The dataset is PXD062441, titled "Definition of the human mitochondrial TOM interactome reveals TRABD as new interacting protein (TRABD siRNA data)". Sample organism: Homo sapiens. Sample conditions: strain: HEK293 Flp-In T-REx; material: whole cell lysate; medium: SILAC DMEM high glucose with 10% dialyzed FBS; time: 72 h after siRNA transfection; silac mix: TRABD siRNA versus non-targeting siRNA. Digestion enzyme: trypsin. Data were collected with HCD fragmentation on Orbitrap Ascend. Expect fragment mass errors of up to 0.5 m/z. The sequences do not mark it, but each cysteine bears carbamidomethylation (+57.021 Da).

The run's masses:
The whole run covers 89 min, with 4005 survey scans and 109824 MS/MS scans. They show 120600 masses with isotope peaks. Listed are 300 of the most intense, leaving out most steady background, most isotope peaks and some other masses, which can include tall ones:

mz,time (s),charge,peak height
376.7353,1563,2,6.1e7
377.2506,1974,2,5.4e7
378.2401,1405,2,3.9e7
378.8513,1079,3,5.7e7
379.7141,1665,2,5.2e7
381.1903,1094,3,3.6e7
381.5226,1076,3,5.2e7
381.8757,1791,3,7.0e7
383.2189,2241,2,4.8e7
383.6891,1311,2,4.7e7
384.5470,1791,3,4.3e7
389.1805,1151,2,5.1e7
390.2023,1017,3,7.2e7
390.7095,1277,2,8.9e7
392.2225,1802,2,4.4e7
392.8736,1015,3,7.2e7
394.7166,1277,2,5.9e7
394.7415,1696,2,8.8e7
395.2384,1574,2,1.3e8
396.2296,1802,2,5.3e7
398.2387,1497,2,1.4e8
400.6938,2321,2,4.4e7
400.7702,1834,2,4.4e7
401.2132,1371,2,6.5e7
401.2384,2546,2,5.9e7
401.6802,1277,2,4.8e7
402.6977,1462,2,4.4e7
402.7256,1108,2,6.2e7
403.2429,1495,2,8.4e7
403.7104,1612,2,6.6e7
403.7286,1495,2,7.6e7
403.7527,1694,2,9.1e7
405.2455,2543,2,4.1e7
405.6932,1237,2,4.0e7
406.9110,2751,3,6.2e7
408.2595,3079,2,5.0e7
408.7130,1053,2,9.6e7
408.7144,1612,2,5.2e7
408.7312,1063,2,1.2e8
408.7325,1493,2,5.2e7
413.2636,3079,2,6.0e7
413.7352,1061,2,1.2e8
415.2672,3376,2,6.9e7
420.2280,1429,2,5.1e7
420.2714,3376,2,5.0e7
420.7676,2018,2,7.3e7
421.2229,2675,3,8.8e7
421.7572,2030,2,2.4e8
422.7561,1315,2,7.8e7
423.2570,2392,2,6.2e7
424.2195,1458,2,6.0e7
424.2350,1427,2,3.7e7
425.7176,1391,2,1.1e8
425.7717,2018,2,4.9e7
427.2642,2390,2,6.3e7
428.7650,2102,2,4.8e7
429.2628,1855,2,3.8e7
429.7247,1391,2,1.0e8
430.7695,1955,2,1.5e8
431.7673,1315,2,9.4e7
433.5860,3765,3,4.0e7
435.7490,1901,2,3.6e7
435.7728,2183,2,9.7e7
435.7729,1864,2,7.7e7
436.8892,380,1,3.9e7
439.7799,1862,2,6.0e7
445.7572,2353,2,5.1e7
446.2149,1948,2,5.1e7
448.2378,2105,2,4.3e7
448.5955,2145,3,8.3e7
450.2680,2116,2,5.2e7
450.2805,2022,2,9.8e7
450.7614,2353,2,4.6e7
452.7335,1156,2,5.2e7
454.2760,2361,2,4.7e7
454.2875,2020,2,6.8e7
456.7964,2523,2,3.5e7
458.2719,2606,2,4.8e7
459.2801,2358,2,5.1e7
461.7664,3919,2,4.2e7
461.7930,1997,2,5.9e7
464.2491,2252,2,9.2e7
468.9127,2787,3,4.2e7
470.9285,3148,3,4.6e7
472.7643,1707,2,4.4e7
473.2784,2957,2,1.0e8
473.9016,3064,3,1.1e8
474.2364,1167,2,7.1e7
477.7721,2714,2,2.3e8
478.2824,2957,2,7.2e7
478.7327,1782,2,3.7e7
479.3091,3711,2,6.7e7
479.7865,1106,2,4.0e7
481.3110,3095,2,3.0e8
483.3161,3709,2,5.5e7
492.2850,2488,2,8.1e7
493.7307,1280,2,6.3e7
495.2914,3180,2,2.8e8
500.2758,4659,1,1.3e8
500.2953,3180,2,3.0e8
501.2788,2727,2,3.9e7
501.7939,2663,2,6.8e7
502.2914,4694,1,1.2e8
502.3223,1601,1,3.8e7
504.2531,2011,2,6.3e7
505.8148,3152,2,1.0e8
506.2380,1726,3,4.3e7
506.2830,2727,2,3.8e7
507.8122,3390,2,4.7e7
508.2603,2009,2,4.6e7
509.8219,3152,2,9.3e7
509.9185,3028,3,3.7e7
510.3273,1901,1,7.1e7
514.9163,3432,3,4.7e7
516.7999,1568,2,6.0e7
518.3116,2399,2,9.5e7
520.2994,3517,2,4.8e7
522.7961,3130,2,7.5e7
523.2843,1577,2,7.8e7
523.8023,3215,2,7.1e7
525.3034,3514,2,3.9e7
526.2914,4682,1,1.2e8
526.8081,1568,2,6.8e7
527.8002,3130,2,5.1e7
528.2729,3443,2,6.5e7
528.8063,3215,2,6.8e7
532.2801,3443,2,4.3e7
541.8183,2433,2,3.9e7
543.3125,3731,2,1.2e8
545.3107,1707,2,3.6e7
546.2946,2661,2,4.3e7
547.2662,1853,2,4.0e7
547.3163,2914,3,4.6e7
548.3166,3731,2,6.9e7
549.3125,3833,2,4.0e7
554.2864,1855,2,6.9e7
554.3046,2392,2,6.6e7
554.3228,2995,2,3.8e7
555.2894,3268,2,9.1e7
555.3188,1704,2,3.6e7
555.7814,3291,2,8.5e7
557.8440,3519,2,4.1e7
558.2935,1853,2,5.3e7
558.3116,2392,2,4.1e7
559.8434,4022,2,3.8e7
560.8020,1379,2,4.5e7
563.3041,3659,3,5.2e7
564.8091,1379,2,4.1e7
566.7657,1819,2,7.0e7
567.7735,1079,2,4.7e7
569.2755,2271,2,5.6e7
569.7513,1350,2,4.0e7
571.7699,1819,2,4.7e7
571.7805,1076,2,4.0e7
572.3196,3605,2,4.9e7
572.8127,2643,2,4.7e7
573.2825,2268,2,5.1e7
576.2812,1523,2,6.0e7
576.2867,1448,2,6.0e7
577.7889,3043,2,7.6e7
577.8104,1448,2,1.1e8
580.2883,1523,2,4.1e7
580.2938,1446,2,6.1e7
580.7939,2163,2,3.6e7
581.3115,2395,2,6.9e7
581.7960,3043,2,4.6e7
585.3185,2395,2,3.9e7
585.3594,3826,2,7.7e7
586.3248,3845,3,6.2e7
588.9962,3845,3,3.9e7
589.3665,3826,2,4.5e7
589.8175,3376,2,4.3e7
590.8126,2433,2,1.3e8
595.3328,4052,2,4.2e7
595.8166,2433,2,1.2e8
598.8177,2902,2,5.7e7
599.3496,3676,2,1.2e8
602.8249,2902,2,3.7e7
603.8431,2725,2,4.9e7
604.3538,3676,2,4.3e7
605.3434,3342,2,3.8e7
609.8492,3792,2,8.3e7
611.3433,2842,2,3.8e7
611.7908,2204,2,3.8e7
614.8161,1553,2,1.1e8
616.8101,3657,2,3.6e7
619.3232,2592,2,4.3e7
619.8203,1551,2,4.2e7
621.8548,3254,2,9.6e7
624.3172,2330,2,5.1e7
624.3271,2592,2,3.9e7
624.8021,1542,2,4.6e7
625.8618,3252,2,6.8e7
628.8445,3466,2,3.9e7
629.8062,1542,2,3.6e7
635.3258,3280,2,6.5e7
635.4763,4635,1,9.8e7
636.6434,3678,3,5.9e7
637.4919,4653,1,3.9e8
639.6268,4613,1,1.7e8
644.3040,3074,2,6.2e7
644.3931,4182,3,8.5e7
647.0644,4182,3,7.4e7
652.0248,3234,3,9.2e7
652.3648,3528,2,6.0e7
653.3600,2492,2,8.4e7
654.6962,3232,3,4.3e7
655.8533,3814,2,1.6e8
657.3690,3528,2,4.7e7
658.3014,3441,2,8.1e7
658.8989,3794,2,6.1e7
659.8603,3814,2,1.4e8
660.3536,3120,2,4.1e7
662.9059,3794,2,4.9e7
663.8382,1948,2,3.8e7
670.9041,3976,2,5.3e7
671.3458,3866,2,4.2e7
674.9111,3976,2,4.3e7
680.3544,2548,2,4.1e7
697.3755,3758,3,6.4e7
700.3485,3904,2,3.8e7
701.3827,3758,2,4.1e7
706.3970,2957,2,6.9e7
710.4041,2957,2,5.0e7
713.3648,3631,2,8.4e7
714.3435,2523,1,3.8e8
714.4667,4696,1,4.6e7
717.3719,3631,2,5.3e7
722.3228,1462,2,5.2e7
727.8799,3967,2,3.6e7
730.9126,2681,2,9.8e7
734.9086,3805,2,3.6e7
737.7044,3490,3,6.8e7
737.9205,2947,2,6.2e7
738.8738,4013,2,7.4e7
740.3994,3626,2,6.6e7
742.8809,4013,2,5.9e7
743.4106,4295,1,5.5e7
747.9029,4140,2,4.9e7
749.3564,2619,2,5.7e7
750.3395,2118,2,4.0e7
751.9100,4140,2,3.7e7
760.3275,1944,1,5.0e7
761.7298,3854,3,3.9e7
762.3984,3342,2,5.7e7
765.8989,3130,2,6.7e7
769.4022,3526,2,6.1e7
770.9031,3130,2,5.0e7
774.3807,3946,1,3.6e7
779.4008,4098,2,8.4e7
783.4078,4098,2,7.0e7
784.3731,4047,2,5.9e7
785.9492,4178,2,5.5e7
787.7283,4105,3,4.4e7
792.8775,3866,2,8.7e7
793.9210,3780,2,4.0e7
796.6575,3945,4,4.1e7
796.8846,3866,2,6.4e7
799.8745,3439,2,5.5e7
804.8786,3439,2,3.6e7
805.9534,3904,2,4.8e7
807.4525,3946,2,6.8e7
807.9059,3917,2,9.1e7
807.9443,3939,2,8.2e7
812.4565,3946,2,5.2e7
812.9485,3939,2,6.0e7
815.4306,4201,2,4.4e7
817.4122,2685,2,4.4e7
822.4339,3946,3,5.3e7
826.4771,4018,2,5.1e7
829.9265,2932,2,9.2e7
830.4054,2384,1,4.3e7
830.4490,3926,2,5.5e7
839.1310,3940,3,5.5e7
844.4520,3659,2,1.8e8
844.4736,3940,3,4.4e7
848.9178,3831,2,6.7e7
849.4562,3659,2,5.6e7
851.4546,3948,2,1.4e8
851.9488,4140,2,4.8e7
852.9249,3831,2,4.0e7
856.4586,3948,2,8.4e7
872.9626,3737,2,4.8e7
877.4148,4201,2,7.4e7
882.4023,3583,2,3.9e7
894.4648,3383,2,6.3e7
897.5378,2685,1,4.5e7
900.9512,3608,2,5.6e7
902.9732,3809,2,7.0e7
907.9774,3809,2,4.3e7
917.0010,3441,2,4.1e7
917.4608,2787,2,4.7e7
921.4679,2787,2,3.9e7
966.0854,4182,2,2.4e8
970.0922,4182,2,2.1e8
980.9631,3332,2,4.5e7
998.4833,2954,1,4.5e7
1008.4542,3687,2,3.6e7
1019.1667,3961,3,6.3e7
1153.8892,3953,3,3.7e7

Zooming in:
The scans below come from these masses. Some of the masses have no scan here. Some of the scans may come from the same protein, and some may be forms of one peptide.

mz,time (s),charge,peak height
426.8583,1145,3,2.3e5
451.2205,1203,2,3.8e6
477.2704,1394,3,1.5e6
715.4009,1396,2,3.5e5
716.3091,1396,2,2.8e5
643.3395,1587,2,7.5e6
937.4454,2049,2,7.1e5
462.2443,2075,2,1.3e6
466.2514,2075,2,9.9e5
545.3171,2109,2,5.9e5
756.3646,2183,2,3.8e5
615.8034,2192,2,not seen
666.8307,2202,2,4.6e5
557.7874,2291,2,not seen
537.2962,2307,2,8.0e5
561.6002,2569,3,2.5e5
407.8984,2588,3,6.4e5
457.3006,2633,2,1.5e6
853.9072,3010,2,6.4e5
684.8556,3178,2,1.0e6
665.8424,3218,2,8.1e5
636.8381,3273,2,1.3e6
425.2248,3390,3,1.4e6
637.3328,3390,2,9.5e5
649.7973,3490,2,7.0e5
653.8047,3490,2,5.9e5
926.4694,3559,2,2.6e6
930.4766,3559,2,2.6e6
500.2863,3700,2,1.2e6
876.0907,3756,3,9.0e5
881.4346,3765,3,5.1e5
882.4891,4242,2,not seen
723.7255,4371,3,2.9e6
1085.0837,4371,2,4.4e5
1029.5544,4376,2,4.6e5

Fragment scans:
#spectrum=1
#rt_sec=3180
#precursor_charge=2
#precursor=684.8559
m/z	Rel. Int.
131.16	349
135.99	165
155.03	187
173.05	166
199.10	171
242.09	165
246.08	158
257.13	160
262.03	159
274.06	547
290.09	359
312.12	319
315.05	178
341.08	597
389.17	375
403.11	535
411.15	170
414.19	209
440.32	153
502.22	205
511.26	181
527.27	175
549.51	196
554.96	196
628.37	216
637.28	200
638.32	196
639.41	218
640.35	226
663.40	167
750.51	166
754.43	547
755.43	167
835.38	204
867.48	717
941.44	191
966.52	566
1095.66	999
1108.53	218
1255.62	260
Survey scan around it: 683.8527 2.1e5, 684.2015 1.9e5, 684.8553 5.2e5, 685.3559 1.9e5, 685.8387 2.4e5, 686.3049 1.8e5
Likeliest peptide: ICEVINEAVWK[Label:13C(6)15N(2)]
Confidence: near certain, 99%
Other candidates: none in contention
Source protein: Tripeptidyl-peptidase 2 (TPP2, P29144)
Peak identities:
  155.03 y1
  341.08 y2
  440.32 y3
  511.26 y4
  640.35 y5
  754.43 y6
  867.48 y7
  966.52 y8
  1095.66 y9
  1255.62 y10
  628.37 y10^2
  274.06 b2
  403.11 b3
  502.22 b4
  246.08 a2
  755.43 y6 M+1

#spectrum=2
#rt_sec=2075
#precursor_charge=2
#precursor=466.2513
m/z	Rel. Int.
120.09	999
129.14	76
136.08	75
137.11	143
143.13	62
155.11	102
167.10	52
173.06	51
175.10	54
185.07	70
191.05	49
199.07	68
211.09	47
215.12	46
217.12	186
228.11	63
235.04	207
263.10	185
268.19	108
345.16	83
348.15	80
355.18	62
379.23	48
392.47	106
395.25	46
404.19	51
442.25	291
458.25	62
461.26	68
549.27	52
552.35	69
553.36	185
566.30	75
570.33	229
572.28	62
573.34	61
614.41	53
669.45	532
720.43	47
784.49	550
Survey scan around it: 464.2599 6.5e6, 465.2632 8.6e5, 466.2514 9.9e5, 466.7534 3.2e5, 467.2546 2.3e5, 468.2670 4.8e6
Likeliest peptide: FDVQSSLK[Label:13C(6)15N(2)]
Confidence: near certain, 99%
Other candidates: none in contention
Source protein: Tripeptidyl-peptidase 2 (TPP2, P29144)
Peak identities:
  155.11 y1
  268.19 y2
  355.18 y3
  442.25 y4
  570.33 y5
  669.45 y6
  784.49 y7
  263.10 b2
  137.11 y1-H2O
  552.35 y5-H2O
  553.36 y5-NH3
  345.16 b3-NH3
  235.04 a2
  549.27 a5

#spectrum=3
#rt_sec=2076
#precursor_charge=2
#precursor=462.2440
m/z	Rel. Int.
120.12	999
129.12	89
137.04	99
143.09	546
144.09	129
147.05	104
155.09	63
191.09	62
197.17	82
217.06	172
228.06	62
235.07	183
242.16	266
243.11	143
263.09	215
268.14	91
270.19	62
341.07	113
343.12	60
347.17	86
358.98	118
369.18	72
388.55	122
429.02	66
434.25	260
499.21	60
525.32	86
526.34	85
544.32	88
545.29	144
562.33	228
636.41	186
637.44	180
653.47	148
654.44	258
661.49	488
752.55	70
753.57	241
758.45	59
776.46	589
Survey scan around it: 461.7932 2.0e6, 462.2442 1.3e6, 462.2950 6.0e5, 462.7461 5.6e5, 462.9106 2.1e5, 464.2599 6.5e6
Compared with scan 2, this peptide measures about 8.01 Da lighter. Recurring here: that scan's b2. Shifted by that mass: scan 2's y1 to 147.05, y3 to 347.17, y4 to 434.25, y5 to 562.33, y6 to 661.49.
Likeliest peptide: FDVQSSLK
Confidence: near certain, 99%
Other candidates: none in contention
Source protein: Tripeptidyl-peptidase 2 (TPP2, P29144)
Peak identities:
  147.05 y1
  347.17 y3
  434.25 y4
  562.33 y5
  661.49 y6
  776.46 y7
  263.09 b2
  129.12 y1-H2O
  242.16 y2-H2O
  544.32 y5-H2O
  545.29 y5-NH3
  758.45 y7-H2O
  235.07 a2

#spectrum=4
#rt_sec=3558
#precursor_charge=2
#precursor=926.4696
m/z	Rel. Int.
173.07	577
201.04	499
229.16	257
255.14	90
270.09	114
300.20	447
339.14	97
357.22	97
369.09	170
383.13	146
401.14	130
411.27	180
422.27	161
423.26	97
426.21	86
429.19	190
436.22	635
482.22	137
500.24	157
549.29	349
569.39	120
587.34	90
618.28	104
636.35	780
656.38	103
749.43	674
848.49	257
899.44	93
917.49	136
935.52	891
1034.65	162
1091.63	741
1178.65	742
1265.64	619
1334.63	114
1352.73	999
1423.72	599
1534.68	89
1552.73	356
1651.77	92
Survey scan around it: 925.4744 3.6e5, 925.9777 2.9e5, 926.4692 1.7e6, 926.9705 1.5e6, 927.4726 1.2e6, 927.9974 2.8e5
Likeliest peptide: SLVEASSSGVSVLSLCEK
Confidence: near certain, 99%
Other candidates: none in contention
Source protein: Proliferation-associated protein 2G4 (PA2G4, Q9UQ80)
Peak identities:
  436.22 y3
  549.29 y4
  636.35 y5
  749.43 y6
  848.49 y7
  935.52 y8
  1034.65 y9
  1091.63 y10
  1178.65 y11
  1265.64 y12
  1352.73 y13
  1423.72 y14
  1552.73 y15
  1651.77 y16
  201.04 b2
  300.20 b3
  429.19 b4
  500.24 b5
  587.34 b6
  618.28 y5-H2O
  1334.63 y13-H2O
  1534.68 y15-H2O
  411.27 b4-H2O
  482.22 b5-H2O
  569.39 b6-H2O
  656.38 b7-H2O
  899.44 b10-H2O
  173.07 a2
  401.14 a4

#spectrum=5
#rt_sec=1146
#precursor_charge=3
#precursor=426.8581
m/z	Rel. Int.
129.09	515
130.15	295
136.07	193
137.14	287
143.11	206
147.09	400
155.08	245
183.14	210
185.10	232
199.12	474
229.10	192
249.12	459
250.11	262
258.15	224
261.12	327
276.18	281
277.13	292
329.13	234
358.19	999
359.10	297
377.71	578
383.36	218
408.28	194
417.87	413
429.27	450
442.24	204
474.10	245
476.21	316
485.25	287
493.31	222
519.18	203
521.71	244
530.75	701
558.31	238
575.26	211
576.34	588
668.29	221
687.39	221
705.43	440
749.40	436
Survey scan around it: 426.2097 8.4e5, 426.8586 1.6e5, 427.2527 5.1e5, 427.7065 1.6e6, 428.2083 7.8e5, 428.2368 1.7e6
Likeliest peptide: QQEEEAAAQM[Oxidation]K
Confidence: very likely, 90%
Other candidates: none in contention
Source protein: Regulator of nonsense transcripts 2 (UPF2, Q9HAU5)
Peak identities:
  147.09 y1
  429.27 b8^2
  276.18 y2-H2O
  277.13 y2-NH3
  229.10 a2
  129.09 y1-H2O or b2^2
  358.19 a3 or b6^2
  493.31 y4 or b9^2

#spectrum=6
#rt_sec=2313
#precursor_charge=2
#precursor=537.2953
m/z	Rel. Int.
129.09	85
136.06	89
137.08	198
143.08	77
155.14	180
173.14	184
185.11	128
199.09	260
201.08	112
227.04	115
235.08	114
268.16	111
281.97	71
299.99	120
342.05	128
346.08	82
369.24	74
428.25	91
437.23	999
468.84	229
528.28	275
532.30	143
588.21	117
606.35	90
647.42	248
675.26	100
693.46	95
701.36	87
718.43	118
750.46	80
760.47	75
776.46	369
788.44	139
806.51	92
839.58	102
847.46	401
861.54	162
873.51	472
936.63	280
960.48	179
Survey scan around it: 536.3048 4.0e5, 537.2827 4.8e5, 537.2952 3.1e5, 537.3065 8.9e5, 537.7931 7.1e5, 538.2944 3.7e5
Likeliest peptide: LIEQYELR[Label:13C(6)15N(4)]
Confidence: near certain, 99%
Other candidates: none in contention
Source protein: Alpha-taxilin (TXLNA, P40222)
Peak identities:
  185.11 y1
  718.43 y5
  847.46 y6
  960.48 y7
  647.42 b5
  776.46 b6
  701.36 y5-NH3
  199.09 a2
  861.54 a7
  528.28 precursor-H2O^2
  136.06 imm Y

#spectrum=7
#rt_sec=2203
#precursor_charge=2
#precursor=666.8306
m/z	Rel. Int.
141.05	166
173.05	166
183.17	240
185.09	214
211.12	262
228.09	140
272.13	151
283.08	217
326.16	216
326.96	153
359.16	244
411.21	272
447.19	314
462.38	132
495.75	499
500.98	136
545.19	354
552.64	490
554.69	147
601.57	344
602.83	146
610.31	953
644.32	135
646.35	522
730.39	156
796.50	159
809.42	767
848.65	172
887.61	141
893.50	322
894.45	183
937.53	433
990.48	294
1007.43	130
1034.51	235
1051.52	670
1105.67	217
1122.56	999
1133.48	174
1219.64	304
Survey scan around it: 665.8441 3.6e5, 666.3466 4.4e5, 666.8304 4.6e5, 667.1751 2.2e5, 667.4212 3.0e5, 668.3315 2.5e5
Likeliest peptide: LPANQYTWSSR[Label:13C(6)15N(4)]
Confidence: near certain, 99%
Other candidates: none in contention
Source protein: Tripeptidyl-peptidase 2 (TPP2, P29144)
Peak identities:
  185.09 y1
  272.13 y2
  359.16 y3
  545.19 y4
  646.35 y5
  809.42 y6
  937.53 y7
  1051.52 y8
  1122.56 y9
  1219.64 y10
  610.31 y10^2
  211.12 b2
  1034.51 y8-NH3
  183.17 a2

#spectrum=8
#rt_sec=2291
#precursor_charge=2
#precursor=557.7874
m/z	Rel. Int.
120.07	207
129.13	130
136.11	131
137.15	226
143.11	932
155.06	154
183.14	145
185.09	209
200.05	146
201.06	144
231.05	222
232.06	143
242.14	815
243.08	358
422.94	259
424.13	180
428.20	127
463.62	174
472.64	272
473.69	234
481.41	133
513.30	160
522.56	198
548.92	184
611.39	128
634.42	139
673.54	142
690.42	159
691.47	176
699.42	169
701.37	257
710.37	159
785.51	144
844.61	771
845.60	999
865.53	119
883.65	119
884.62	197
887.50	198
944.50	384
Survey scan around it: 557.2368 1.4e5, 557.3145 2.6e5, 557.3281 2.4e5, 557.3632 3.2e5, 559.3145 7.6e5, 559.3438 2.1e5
Likeliest peptide: VGCVWQTVR[Label:13C(6)15N(4)]
Confidence: toss-up, 55%
Other candidates: none in contention
Source protein: Golgi-specific brefeldin A-resistance guanine nucleotide exchange factor 1 (GBF1, Q92538), if the peptide is right
Peak identities:
  185.09 y1
  513.30 y4
  699.42 y5
  129.13 a2
  548.92 precursor-H2O^2

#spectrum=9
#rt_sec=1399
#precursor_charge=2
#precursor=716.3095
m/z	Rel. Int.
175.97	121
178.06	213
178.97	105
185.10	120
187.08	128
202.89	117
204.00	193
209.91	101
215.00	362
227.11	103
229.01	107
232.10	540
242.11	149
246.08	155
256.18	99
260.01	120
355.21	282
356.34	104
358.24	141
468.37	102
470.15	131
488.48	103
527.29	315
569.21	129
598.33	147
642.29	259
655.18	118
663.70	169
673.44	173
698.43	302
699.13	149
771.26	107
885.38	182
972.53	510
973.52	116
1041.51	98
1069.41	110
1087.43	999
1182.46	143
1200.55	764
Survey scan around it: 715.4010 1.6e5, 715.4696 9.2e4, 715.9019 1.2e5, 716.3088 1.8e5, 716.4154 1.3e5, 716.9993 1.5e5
Likeliest peptide: ACIDSNEDGDLSK[Label:13C(6)15N(2)]
Confidence: near certain, 99%
Other candidates: none in contention
Source protein: Tripeptidyl-peptidase 2 (TPP2, P29144)
Peak identities:
  242.11 y2
  355.21 y3
  470.15 y4
  527.29 y5
  642.29 y6
  771.26 y7
  885.38 y8
  972.53 y9
  1087.43 y10
  1200.55 y11
  232.10 b2
  1069.41 y10-H2O
  1182.46 y11-H2O
  204.00 a2
  973.52 y9 M+1

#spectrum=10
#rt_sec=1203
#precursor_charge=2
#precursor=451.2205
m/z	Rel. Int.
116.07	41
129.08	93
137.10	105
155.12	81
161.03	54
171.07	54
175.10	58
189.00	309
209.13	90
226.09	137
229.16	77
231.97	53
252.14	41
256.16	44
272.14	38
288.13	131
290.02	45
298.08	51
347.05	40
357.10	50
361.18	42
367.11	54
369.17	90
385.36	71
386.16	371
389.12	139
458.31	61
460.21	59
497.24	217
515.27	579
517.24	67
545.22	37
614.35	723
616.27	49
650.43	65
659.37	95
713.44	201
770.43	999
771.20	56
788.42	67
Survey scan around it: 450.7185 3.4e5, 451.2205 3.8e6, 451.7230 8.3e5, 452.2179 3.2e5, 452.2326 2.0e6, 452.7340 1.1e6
Likeliest peptide: MGVVECAK[Label:13C(6)15N(2)]
Confidence: near certain, 99%
Other candidates: none in contention
Source protein: Proliferation-associated protein 2G4 (PA2G4, Q9UQ80)
Peak identities:
  155.12 y1
  226.09 y2
  386.16 y3
  515.27 y4
  614.35 y5
  713.44 y6
  770.43 y7
  189.00 b2
  288.13 b3
  137.10 y1-H2O
  209.13 y2-NH3
  497.24 y4-H2O
  171.07 b2-H2O
  161.03 a2
  369.17 b4-H2O or y3-NH3

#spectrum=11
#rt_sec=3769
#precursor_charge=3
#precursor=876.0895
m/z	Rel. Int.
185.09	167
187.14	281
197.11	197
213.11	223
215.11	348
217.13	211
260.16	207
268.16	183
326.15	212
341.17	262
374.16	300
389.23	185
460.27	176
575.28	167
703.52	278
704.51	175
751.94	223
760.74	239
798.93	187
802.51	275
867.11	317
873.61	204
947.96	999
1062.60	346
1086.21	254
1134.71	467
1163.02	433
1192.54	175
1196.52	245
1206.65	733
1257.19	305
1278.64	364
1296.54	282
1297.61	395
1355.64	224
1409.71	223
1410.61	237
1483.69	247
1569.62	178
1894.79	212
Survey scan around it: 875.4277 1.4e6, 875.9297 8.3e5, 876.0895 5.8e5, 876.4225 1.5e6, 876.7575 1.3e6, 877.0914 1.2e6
Likeliest peptide: ITSGPFEPDLYKSEMEVQDAELK
Confidence: near certain, 99%
Other candidates: none in contention
Source protein: Proliferation-associated protein 2G4 (PA2G4, Q9UQ80)
Peak identities:
  260.16 y2
  389.23 y3
  460.27 y4
  575.28 y5
  703.52 y6
  802.51 y7
  1062.60 y9
  1278.64 y11
  947.96 y16^2
  1086.21 y18^2
  1134.71 y19^2
  1163.02 y20^2
  1206.65 y21^2
  1257.19 y22^2
  215.11 b2
  197.11 b2-H2O
  341.17 b4-H2O
  187.14 a2

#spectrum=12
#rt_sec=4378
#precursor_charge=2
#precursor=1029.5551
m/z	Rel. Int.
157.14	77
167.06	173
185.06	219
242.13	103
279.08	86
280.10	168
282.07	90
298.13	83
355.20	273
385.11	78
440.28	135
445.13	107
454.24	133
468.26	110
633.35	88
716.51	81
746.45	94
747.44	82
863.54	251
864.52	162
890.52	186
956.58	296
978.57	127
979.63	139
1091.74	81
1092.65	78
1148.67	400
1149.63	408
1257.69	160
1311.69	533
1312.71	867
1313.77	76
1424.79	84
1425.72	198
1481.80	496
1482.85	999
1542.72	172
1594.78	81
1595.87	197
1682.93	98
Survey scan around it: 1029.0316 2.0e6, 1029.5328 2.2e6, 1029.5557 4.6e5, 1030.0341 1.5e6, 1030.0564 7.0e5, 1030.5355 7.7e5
Likeliest peptide: TSTILGDITSIPELADYIK[Label:13C(6)15N(2)]
Confidence: toss-up, 45%
Other candidates: none in contention
Source protein: Fermitin family homolog 2 (FERMT2, Q96AC1), if the peptide is right
Peak identities:
  956.58 y8
  1257.69 y11
  1542.72 y14
  385.11 b4-H2O

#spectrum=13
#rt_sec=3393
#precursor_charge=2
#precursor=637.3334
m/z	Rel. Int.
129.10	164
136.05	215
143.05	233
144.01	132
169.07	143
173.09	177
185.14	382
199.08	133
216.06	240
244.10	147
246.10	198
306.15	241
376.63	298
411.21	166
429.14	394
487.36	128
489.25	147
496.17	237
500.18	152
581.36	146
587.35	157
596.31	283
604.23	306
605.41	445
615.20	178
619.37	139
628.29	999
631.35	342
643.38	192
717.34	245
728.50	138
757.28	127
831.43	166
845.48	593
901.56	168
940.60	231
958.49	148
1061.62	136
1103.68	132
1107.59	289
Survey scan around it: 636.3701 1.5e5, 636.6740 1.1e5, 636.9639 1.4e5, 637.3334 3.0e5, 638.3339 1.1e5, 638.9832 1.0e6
Likeliest peptide: R[Label:13C(6)15N(4)]FDAMPFTLR[Label:13C(6)15N(4)]
Confidence: near certain, 99%
Other candidates: none in contention
Source protein: Proliferation-associated protein 2G4 (PA2G4, Q9UQ80)
Peak identities:
  185.14 y1
  643.38 y5
  845.48 y7
  1107.59 y9
  429.14 b3
  500.18 b4
  631.35 b5
  728.50 b6
  411.21 b3-H2O
  958.49 b8-H2O
  628.29 precursor-H2O^2

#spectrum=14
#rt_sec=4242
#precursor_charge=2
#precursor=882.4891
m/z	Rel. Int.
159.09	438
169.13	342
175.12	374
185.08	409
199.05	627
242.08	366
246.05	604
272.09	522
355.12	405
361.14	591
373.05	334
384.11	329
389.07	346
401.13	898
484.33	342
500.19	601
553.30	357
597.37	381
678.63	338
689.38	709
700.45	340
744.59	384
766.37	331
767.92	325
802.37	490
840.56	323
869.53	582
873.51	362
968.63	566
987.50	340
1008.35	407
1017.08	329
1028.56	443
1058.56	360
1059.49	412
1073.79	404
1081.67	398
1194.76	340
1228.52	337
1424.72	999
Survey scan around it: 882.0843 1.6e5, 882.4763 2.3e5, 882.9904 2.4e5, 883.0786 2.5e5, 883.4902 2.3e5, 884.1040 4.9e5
Likeliest peptide: LLIPVAEGMNEIWLR[Label:13C(6)15N(4)]
Confidence: near certain, 99%
Other candidates: none in contention
Source protein: Fermitin family homolog 2 (FERMT2, Q96AC1)
Peak identities:
  185.08 y1
  484.33 y3
  597.37 y4
  840.56 y6
  1028.56 y8
  1228.52 y10
  1424.72 y12
  199.05 a2
  873.51 precursor-H2O^2
  159.09 imm W

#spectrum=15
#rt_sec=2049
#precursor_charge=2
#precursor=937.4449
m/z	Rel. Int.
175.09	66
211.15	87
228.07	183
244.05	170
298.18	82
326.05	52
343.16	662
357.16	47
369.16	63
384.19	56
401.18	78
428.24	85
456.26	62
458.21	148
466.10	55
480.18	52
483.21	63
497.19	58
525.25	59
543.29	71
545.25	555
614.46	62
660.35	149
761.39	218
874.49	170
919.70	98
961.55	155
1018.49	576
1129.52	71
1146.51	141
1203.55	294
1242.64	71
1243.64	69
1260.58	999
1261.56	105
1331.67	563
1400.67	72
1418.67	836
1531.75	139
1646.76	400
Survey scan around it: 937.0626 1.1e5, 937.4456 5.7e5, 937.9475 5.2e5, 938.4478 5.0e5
Likeliest peptide: VQDLSAGGQGSLTDSGPER
Confidence: near certain, 99%
Other candidates: none in contention
Source protein: Alpha-taxilin (TXLNA, P40222)
Peak identities:
  175.09 y1
  401.18 y3
  458.21 y4
  545.25 y5
  660.35 y6
  761.39 y7
  874.49 y8
  961.55 y9
  1018.49 y10
  1146.51 y11
  1203.55 y12
  1260.58 y13
  1331.67 y14
  1418.67 y15
  1531.75 y16
  1646.76 y17
  228.07 b2
  343.16 b3
  456.26 b4
  543.29 b5
  614.46 b6
  384.19 y3-NH3
  1129.52 y11-NH3
  1242.64 y13-H2O
  1400.67 y15-H2O
  211.15 b2-NH3
  326.05 b3-NH3
  525.25 b5-H2O
  428.24 a4
  1261.56 y13 M+1

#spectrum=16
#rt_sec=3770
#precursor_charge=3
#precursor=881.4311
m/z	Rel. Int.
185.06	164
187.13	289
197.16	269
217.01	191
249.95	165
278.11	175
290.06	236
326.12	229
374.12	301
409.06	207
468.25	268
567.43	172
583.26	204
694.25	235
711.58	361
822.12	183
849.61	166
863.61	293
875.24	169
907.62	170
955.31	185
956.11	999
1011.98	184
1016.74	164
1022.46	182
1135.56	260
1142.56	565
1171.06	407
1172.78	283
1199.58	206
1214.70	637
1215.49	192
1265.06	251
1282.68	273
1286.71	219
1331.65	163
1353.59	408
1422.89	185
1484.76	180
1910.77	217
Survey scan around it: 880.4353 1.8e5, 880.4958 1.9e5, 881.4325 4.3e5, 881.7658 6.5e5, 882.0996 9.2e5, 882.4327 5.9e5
Relative to scan 11, this peptide measures about 16.02 Da heavier. Shifted by that mass, divided by the ion's charge: that scan's y16^2 to 956.11, y19^2 to 1142.56, y20^2 to 1171.06, y21^2 to 1214.70, y22^2 to 1265.06.
Likeliest peptide: ITSGPFEPDLYK[Label:13C(6)15N(2)]SEMEVQDAELK[Label:13C(6)15N(2)]
Confidence: near certain, 99%
Other candidates: none in contention
Source protein: Proliferation-associated protein 2G4 (PA2G4, Q9UQ80)
Peak identities:
  468.25 y4
  583.26 y5
  1199.58 y10
  1286.71 y11
  1422.89 y12
  907.62 y15^2
  1910.77 y16
  956.11 y16^2
  1142.56 y19^2
  1171.06 y20^2
  1214.70 y21^2
  1265.06 y22^2
  694.25 y6-NH3
  197.16 b2-H2O
  187.13 a2
  711.58 y6 or y12^2
  1011.98 y17-NH3^2 or y17-H2O^2

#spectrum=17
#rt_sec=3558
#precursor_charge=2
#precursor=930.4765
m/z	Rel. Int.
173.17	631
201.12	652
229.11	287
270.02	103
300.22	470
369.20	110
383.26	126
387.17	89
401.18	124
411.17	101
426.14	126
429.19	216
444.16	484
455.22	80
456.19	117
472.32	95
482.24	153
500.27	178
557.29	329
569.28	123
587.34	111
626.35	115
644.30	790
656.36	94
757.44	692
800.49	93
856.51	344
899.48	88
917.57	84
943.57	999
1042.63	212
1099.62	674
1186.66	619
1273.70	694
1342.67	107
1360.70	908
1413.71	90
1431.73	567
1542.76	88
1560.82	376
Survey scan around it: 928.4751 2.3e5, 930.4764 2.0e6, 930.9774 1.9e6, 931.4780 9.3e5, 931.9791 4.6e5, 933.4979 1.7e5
Compared with scan 4, this peptide measures about 8.01 Da heavier. The peaks in common include that scan's b2, b3, b4, b5 and b6. Shifted by that mass: that scan's y3 to 444.16, y4 to 557.29, y5 to 644.30, y6 to 757.44, y7 to 856.51.
Likeliest peptide: SLVEASSSGVSVLSLCEK[Label:13C(6)15N(2)]
Confidence: near certain, 99%
Other candidates: none in contention
Source protein: Proliferation-associated protein 2G4 (PA2G4, Q9UQ80)
Peak identities:
  444.16 y3
  557.29 y4
  644.30 y5
  757.44 y6
  856.51 y7
  943.57 y8
  1042.63 y9
  1099.62 y10
  1186.66 y11
  1273.70 y12
  1360.70 y13
  1431.73 y14
  1560.82 y15
  201.12 b2
  300.22 b3
  429.19 b4
  500.27 b5
  587.34 b6
  917.57 b10
  426.14 y3-H2O
  626.35 y5-H2O
  1342.67 y13-H2O
  1413.71 y14-H2O
  1542.76 y15-H2O
  411.17 b4-H2O
  482.24 b5-H2O
  569.28 b6-H2O
  656.36 b7-H2O
  800.49 b9-H2O
  899.48 b10-H2O
  173.17 a2
  401.18 a4
  472.32 a5

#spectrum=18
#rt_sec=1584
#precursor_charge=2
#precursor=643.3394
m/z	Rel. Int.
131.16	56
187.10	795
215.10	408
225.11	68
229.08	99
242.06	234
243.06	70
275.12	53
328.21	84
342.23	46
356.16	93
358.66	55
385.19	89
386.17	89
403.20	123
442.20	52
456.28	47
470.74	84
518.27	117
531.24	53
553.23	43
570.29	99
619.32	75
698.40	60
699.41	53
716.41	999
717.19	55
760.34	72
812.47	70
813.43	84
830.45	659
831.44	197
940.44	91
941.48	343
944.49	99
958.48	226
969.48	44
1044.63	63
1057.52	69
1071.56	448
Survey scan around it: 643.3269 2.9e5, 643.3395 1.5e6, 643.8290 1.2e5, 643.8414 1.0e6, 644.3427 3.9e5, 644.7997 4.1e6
Likeliest peptide: TIIQNPTDQQK
Confidence: near certain, 99%
Other candidates: none in contention
Source protein: Proliferation-associated protein 2G4 (PA2G4, Q9UQ80)
Peak identities:
  275.12 y2
  403.20 y3
  518.27 y4
  619.32 y5
  716.41 y6
  358.66 y6^2
  830.45 y7
  958.48 y8
  1071.56 y9
  215.10 b2
  328.21 b3
  456.28 b4
  570.29 b5
  385.19 y3-H2O
  386.17 y3-NH3
  698.40 y6-H2O
  812.47 y7-H2O
  813.43 y7-NH3
  940.44 y8-H2O
  941.48 y8-NH3
  470.74 y8-H2O^2
  553.23 b5-NH3
  187.10 a2
  831.44 y7 M+1

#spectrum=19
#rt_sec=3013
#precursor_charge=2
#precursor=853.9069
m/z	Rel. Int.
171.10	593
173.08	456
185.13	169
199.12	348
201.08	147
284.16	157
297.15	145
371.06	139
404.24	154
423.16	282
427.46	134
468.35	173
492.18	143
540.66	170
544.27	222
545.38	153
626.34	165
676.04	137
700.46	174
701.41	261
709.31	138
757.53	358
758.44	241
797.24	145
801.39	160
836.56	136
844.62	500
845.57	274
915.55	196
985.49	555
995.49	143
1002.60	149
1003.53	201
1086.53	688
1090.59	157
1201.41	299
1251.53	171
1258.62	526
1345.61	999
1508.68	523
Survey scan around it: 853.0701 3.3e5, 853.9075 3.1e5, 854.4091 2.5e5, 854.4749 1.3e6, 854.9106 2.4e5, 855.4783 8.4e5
Likeliest peptide: VVYSGDTMPCEALVR[Label:13C(6)15N(4)]
Confidence: near certain, 99%
Other candidates: none in contention
Source protein: Zinc phosphodiesterase ELAC protein 2 (ELAC2, Q9BQ52)
Peak identities:
  185.13 y1
  284.16 y2
  468.35 y4
  757.53 y6
  985.49 y8
  1086.53 y9
  1201.41 y10
  1258.62 y11
  1345.61 y12
  1508.68 y13
  199.12 b2
  171.10 a2
  844.62 precursor-H2O^2

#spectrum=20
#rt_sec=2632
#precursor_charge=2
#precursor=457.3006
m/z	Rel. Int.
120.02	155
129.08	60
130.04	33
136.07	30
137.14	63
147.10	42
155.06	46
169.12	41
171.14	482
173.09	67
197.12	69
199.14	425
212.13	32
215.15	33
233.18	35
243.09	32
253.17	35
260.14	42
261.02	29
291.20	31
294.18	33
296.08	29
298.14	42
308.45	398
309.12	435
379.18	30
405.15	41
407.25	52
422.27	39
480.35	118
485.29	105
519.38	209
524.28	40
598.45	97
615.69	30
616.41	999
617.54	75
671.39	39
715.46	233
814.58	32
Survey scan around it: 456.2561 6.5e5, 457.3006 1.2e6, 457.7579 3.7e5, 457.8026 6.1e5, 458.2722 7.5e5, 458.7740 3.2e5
Likeliest peptide: VVVPPLPGK[Label:13C(6)15N(2)]
Confidence: near certain, 99%
Other candidates: none in contention
Source protein: Sorting nexin-3 (SNX3, O60493)
Peak identities:
  155.06 y1
  212.13 y2
  309.12 y3
  422.27 y4
  519.38 y5
  260.14 y5^2
  616.41 y6
  308.45 y6^2
  715.46 y7
  814.58 y8
  199.14 b2
  298.14 b3
  137.14 y1-H2O
  291.20 y3-H2O
  598.45 y6-H2O
  171.14 a2
  617.54 y6 M+1

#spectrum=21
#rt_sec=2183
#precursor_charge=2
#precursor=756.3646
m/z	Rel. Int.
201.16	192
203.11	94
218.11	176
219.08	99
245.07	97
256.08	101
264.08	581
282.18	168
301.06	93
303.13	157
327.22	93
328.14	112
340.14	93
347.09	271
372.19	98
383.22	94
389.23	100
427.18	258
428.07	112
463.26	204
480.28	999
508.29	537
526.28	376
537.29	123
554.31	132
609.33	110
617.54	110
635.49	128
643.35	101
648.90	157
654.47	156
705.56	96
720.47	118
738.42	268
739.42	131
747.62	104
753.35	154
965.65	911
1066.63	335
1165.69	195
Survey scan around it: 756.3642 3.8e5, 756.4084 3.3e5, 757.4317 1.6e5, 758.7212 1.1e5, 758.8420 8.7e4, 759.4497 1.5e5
Likeliest peptide: GCEVTPDVNISGQK[Label:13C(6)15N(2)]
Confidence: near certain, 99%
Other candidates: none in contention
Source protein: Fermitin family homolog 2 (FERMT2, Q96AC1)
Peak identities:
  340.14 y3
  427.18 y4
  654.47 y6
  753.35 y7
  965.65 y9
  1066.63 y10
  1165.69 y11
  218.11 b2
  347.09 b3
  747.62 precursor-H2O^2

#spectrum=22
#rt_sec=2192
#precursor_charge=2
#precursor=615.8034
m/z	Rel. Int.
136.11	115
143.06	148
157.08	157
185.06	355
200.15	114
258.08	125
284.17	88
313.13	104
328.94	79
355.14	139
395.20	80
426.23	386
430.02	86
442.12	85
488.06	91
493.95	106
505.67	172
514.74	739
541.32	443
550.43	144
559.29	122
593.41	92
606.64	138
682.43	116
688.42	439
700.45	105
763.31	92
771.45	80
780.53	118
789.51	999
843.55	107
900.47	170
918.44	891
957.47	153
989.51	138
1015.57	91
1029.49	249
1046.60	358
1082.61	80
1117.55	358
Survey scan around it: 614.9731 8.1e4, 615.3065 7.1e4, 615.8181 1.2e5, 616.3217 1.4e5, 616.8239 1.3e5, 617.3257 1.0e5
Likeliest peptide: LCNSLEESIR[Label:13C(6)15N(4)]
Confidence: very likely, 95%
Other candidates: none in contention
Source protein: Regulator of nonsense transcripts 2 (UPF2, Q9HAU5)
Peak identities:
  185.06 y1
  843.55 y7
  957.47 y8
  1117.55 y9
  559.29 y9^2
  1046.60 b9
  550.43 y9-H2O^2
  700.45 b6-NH3
  1029.49 b9-NH3
  606.64 precursor-H2O^2

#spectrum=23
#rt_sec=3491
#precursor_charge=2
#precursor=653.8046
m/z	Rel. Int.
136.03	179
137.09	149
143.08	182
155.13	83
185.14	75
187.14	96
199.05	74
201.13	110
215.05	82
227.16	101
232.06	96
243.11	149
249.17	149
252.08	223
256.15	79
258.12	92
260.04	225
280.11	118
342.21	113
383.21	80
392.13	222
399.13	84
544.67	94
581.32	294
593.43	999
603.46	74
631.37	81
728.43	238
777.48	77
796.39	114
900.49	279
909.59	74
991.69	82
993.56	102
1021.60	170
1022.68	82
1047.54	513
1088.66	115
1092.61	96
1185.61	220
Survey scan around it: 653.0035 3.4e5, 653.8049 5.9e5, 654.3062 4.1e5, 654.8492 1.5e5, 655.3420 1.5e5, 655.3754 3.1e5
Likeliest peptide: VCFGDFPTMPK[Label:13C(6)15N(2)]
Confidence: near certain, 99%
Other candidates: none in contention
Source protein: Zinc phosphodiesterase ELAC protein 2 (ELAC2, Q9BQ52)
Peak identities:
  155.13 y1
  252.08 y2
  383.21 y3
  581.32 y5
  728.43 y6
  900.49 y8
  1047.54 y9
  260.04 b2
  243.11 b2-NH3
  232.06 a2

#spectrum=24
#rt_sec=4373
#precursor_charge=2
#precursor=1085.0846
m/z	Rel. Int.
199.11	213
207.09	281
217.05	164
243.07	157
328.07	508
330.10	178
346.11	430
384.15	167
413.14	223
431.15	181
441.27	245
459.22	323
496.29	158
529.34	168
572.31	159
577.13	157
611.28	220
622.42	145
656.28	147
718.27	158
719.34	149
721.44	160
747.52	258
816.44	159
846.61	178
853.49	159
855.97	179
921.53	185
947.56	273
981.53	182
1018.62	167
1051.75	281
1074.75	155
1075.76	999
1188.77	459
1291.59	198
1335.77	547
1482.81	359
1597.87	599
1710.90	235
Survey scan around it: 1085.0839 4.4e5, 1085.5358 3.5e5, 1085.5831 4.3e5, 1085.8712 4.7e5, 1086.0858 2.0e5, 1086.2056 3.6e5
Likeliest peptide: ESEIIDFFLGASLK[Label:13C(6)15N(2)]DEVLK[Label:13C(6)15N(2)]
Confidence: near certain, 99%
Other candidates: none in contention
Source protein: Small ribosomal subunit protein uS5 (RPS2, P15880)
Peak identities:
  496.29 y4
  611.28 y5
  747.52 y6
  947.56 y8
  1018.62 y9
  1075.76 y10
  1188.77 y11
  1335.77 y12
  1482.81 y13
  1597.87 y14
  1710.90 y15
  855.97 y15^2
  217.05 b2
  346.11 b3
  459.22 b4
  572.31 b5
  981.53 b8
  529.34 y10-H2O^2
  199.11 b2-H2O
  328.07 b3-H2O
  441.27 b4-H2O
  816.44 b7-H2O
  1291.59 b12-H2O
  431.15 a4

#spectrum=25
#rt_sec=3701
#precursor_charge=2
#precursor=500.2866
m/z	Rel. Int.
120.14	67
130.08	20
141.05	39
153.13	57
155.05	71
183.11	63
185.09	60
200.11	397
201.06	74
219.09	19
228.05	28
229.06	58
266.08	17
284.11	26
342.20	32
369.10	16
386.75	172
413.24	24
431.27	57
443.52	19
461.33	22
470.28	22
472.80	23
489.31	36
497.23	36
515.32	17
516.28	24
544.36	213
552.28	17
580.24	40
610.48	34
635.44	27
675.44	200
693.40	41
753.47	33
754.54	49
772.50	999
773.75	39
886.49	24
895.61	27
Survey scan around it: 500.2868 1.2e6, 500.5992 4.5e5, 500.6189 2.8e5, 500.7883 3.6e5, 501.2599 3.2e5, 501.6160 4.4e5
Likeliest peptide: NIPMLFVR[Label:13C(6)15N(4)]
Confidence: near certain, 99%
Other candidates: none in contention
Source protein: U6 snRNA-associated Sm-like protein LSm3 (LSM3, P62310)
Peak identities:
  185.09 y1
  284.11 y2
  431.27 y3
  544.36 y4
  675.44 y5
  772.50 y6
  386.75 y6^2
  228.05 b2
  413.24 y3-H2O
  552.28 b5-NH3
  200.11 a2
  120.14 imm F

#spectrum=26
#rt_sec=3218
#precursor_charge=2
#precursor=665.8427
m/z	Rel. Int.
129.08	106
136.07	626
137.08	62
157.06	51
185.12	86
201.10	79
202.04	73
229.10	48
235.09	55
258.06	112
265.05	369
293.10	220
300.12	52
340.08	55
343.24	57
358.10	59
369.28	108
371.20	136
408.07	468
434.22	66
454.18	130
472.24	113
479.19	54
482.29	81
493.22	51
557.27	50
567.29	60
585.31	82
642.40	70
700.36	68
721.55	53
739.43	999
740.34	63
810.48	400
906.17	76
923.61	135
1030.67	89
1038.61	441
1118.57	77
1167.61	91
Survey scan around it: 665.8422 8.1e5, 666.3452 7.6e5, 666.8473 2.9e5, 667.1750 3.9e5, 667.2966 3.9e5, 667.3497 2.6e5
Likeliest peptide: YEDLAPCITLK[Label:13C(6)15N(2)]
Confidence: near certain, 99%
Other candidates: none in contention
Source protein: Tripeptidyl-peptidase 2 (TPP2, P29144)
Peak identities:
  369.28 y3
  482.29 y4
  642.40 y5
  739.43 y6
  810.48 y7
  923.61 y8
  1038.61 y9
  1167.61 y10
  293.10 b2
  408.07 b3
  721.55 y6-H2O
  265.05 a2
  493.22 a4
  740.34 y6 M+1

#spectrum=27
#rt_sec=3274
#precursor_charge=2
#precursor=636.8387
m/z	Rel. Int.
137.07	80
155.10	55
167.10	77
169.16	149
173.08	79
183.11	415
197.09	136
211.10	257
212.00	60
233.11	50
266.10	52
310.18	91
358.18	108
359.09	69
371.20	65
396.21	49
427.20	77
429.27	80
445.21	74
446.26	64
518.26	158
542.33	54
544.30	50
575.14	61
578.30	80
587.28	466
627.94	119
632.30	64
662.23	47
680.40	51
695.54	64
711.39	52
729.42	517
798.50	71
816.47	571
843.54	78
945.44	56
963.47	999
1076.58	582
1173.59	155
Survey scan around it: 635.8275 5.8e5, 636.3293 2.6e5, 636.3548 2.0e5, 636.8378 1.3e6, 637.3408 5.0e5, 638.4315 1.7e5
Likeliest peptide: VPLFSPNFSEK[Label:13C(6)15N(2)]
Confidence: near certain, 99%
Other candidates: none in contention
Source protein: Zinc phosphodiesterase ELAC protein 2 (ELAC2, Q9BQ52)
Peak identities:
  155.10 y1
  371.20 y3
  518.26 y4
  632.30 y5
  729.42 y6
  816.47 y7
  963.47 y8
  1076.58 y9
  1173.59 y10
  587.28 y10^2
  197.09 b2
  310.18 b3
  544.30 b5
  137.07 y1-H2O
  266.10 y2-H2O
  711.39 y6-H2O
  798.50 y7-H2O
  945.44 y8-H2O
  578.30 y10-H2O^2
  169.16 a2
  429.27 a4
  627.94 precursor-H2O^2

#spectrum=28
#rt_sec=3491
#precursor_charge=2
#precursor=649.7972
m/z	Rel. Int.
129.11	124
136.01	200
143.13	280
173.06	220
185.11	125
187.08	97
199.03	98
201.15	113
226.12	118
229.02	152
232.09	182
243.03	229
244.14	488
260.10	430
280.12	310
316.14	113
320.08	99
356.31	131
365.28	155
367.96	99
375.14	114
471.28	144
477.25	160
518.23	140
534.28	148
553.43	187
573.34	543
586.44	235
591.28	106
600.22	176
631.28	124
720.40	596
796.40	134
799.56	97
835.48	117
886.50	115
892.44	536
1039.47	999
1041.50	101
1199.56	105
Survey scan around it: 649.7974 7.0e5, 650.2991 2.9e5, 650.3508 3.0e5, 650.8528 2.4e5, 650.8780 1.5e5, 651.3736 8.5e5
Relative to scan 23, the neutral mass is about 8.01 Da lighter. The peaks in common include scan 23's b2. Shifted by that mass: scan 23's y2 to 244.14, y3 to 375.14, y5 to 573.34, y6 to 720.40, y8 to 892.44.
Likeliest peptide: VCFGDFPTMPK
Confidence: near certain, 99%
Other candidates: none in contention
Source protein: Zinc phosphodiesterase ELAC protein 2 (ELAC2, Q9BQ52)
Peak identities:
  244.14 y2
  375.14 y3
  573.34 y5
  720.40 y6
  835.48 y7
  892.44 y8
  1039.47 y9
  1199.56 y10
  600.22 y10^2
  260.10 b2
  129.11 y1-H2O
  226.12 y2-H2O
  591.28 y10-H2O^2
  232.09 a2

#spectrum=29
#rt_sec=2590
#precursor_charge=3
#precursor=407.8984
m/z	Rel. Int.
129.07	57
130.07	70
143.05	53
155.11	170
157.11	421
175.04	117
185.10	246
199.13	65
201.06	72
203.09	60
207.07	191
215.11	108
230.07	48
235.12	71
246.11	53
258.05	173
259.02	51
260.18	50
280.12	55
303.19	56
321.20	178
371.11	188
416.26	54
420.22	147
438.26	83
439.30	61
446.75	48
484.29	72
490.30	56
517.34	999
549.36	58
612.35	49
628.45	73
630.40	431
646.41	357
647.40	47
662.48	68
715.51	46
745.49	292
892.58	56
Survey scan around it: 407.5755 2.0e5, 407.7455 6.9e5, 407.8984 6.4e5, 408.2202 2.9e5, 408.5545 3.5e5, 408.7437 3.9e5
Likeliest peptide: IESFVETLKR
Confidence: near certain, 99%
Other candidates: none in contention
Source protein: Translation initiation factor eIF2B subunit beta (EIF2B2, P49770)
Peak identities:
  175.04 y1
  303.19 y2
  416.26 y3
  517.34 y4
  646.41 y5
  745.49 y6
  892.58 y7
  446.75 y7^2
  490.30 y8^2
  157.11 y1-H2O
  215.11 a2
  647.40 y5 M+1

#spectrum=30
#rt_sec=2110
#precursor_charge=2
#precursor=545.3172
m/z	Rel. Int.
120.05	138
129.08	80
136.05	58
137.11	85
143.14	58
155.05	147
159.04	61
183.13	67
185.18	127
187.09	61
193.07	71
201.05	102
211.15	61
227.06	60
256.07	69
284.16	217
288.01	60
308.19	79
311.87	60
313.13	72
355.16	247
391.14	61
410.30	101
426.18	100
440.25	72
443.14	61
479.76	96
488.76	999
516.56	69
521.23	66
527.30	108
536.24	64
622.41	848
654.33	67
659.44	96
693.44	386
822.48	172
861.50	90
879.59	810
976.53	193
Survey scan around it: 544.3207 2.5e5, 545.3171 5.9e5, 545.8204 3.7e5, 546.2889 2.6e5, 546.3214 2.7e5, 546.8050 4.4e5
Likeliest peptide: LPGEAPVIQR[Label:13C(6)15N(4)]
Confidence: near certain, 99%
Other candidates: none in contention
Source protein: Golgi-specific brefeldin A-resistance guanine nucleotide exchange factor 1 (GBF1, Q92538)
Peak identities:
  185.18 y1
  313.13 y2
  426.18 y3
  622.41 y5
  311.87 y5^2
  693.44 y6
  822.48 y7
  879.59 y8
  976.53 y9
  488.76 y9^2
  211.15 b2
  861.50 y8-H2O
  479.76 y9-H2O^2
  193.07 b2-H2O
  183.13 a2
  536.24 precursor-H2O^2

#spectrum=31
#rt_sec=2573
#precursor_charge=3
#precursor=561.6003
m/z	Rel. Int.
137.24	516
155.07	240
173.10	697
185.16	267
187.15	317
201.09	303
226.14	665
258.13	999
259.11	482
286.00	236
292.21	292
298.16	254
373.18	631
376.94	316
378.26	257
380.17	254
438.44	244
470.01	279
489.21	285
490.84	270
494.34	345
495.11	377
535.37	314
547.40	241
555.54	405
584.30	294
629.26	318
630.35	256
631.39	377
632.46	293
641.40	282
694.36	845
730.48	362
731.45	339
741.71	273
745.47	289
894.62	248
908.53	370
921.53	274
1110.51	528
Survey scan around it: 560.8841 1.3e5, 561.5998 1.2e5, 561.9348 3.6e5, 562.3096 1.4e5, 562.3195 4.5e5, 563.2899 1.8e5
Likeliest peptide: LSPQFPNEEDSFHK[Label:13C(6)15N(2)]
Confidence: near certain, 99%
Other candidates: none in contention
Source protein: Translation initiation factor eIF2B subunit beta (EIF2B2, P49770)
Peak identities:
  155.07 y1
  292.21 y2
  641.40 y5
  1110.51 y9
  629.26 y10^2
  741.71 y12^2
  495.11 y12^3
  201.09 b2
  298.16 b3
  137.24 y1-H2O
  173.10 a2

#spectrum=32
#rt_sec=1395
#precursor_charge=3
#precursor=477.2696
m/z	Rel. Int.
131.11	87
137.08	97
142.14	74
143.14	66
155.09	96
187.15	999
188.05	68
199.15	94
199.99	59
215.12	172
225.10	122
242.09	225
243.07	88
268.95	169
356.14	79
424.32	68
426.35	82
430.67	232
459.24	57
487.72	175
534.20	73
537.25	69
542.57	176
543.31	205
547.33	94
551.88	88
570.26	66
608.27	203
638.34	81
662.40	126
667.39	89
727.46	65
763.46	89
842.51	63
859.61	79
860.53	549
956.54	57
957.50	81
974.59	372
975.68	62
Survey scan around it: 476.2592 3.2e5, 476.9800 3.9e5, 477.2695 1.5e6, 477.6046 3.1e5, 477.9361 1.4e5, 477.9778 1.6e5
Against scan 18, this peptide measures about 144.12 Da heavier. Recurring here: scan 18's b2. Shifted by that mass, divided by the ion's charge: that scan's y3 to 547.33 (y4 here), y4 to 662.40 (y5 here), y5 to 763.46 (y6 here), y6 to 860.53 (y7 here), y6^2 to 430.67 (y7^2 here).
Likeliest peptide: TIIQNPTDQQK[Label:13C(6)15N(2)]K[Label:13C(6)15N(2)]
Confidence: near certain, 99%
Other candidates: none in contention
Source protein: Proliferation-associated protein 2G4 (PA2G4, Q9UQ80)
Peak identities:
  155.09 y1
  547.33 y4
  662.40 y5
  763.46 y6
  860.53 y7
  430.67 y7^2
  974.59 y8
  487.72 y8^2
  551.88 y9^2
  608.27 y10^2
  215.12 b2
  667.39 b6
  638.34 b11^2
  137.08 y1-H2O
  842.51 y7-H2O
  956.54 y8-H2O
  957.50 y8-NH3
  187.15 a2
  975.68 y8 M+1

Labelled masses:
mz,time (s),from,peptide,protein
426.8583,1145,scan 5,QQEEEAAAQM[Oxidation]K,UPF2
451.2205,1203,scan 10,MGVVECAK[Label:13C(6)15N(2)],PA2G4
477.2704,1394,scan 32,TIIQNPTDQQK[Label:13C(6)15N(2)]K[Label:13C(6)15N(2)],PA2G4
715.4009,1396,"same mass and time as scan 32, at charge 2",TIIQNPTDQQK[Label:13C(6)15N(2)]K[Label:13C(6)15N(2)],PA2G4
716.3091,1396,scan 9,ACIDSNEDGDLSK[Label:13C(6)15N(2)],TPP2
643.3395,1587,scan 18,TIIQNPTDQQK,PA2G4
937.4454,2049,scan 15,VQDLSAGGQGSLTDSGPER,TXLNA
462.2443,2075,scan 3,FDVQSSLK,TPP2
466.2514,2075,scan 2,FDVQSSLK[Label:13C(6)15N(2)],TPP2
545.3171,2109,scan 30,LPGEAPVIQR[Label:13C(6)15N(4)],GBF1
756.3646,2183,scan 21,GCEVTPDVNISGQK[Label:13C(6)15N(2)],FERMT2
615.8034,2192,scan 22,LCNSLEESIR[Label:13C(6)15N(4)],UPF2
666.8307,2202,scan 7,LPANQYTWSSR[Label:13C(6)15N(4)],TPP2
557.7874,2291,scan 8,VGCVWQTVR[Label:13C(6)15N(4)] (uncertain),"GBF1, if the peptide is right"
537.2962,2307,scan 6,LIEQYELR[Label:13C(6)15N(4)],TXLNA
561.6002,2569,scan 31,LSPQFPNEEDSFHK[Label:13C(6)15N(2)],EIF2B2
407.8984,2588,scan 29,IESFVETLKR,EIF2B2
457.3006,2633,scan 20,VVVPPLPGK[Label:13C(6)15N(2)],SNX3
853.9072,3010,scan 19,VVYSGDTMPCEALVR[Label:13C(6)15N(4)],ELAC2
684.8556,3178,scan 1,ICEVINEAVWK[Label:13C(6)15N(2)],TPP2
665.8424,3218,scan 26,YEDLAPCITLK[Label:13C(6)15N(2)],TPP2
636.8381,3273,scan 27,VPLFSPNFSEK[Label:13C(6)15N(2)],ELAC2
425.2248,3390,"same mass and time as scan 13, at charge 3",R[Label:13C(6)15N(4)]FDAMPFTLR[Label:13C(6)15N(4)],PA2G4
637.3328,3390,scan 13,R[Label:13C(6)15N(4)]FDAMPFTLR[Label:13C(6)15N(4)],PA2G4
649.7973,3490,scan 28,VCFGDFPTMPK,ELAC2
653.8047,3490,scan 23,VCFGDFPTMPK[Label:13C(6)15N(2)],ELAC2
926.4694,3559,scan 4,SLVEASSSGVSVLSLCEK,PA2G4
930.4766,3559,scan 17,SLVEASSSGVSVLSLCEK[Label:13C(6)15N(2)],PA2G4
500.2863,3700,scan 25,NIPMLFVR[Label:13C(6)15N(4)],LSM3
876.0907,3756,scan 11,ITSGPFEPDLYKSEMEVQDAELK,PA2G4
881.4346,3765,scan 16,ITSGPFEPDLYK[Label:13C(6)15N(2)]SEMEVQDAELK[Label:13C(6)15N(2)],PA2G4
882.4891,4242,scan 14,LLIPVAEGMNEIWLR[Label:13C(6)15N(4)],FERMT2
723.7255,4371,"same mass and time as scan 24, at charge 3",ESEIIDFFLGASLK[Label:13C(6)15N(2)]DEVLK[Label:13C(6)15N(2)],RPS2
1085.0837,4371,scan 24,ESEIIDFFLGASLK[Label:13C(6)15N(2)]DEVLK[Label:13C(6)15N(2)],RPS2
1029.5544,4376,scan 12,TSTILGDITSIPELADYIK[Label:13C(6)15N(2)] (only a guess),"FERMT2, if the peptide is right"

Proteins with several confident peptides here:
- Scans 1, 2, 3, 7, 9 and 26: 5 peptides of Tripeptidyl-peptidase 2 (TPP2, P29144). These scans cover residues 208-220, 341-351, 402-412 and 773-791 of its 1249 residues.
- Scans 4, 10, 11, 13, 16, 17, 18 and 32: 6 peptides of Proliferation-associated protein 2G4 (PA2G4, Q9UQ80). These scans cover residues 34-51, 200-211, 272-281, 291-298 and 333-355 of its 394 residues.
- Scans 5 and 22: 2 peptides of Regulator of nonsense transcripts 2 (UPF2, Q9HAU5). These scans cover residues 112-122 and 989-998 of its 1272 residues.
- Scans 6 and 15: 2 peptides of Alpha-taxilin (TXLNA, P40222). These scans cover residues 312-319 and 485-503 of its 546 residues.
- Scans 14 and 21: 2 peptides of Fermitin family homolog 2 (FERMT2, Q96AC1). These scans cover residues 425-438 and 443-457 of its 680 residues. Scan 12 may belong here too.
- Scans 19, 23, 27 and 28: 3 peptides of Zinc phosphodiesterase ELAC protein 2 (ELAC2, Q9BQ52). These scans cover residues 661-675, 732-742 and 752-762 of its 826 residues.
- Scans 29 and 31: 2 peptides of Translation initiation factor eIF2B subunit beta (EIF2B2, P49770). These scans cover residues 15-24 and 274-287 of its 351 residues.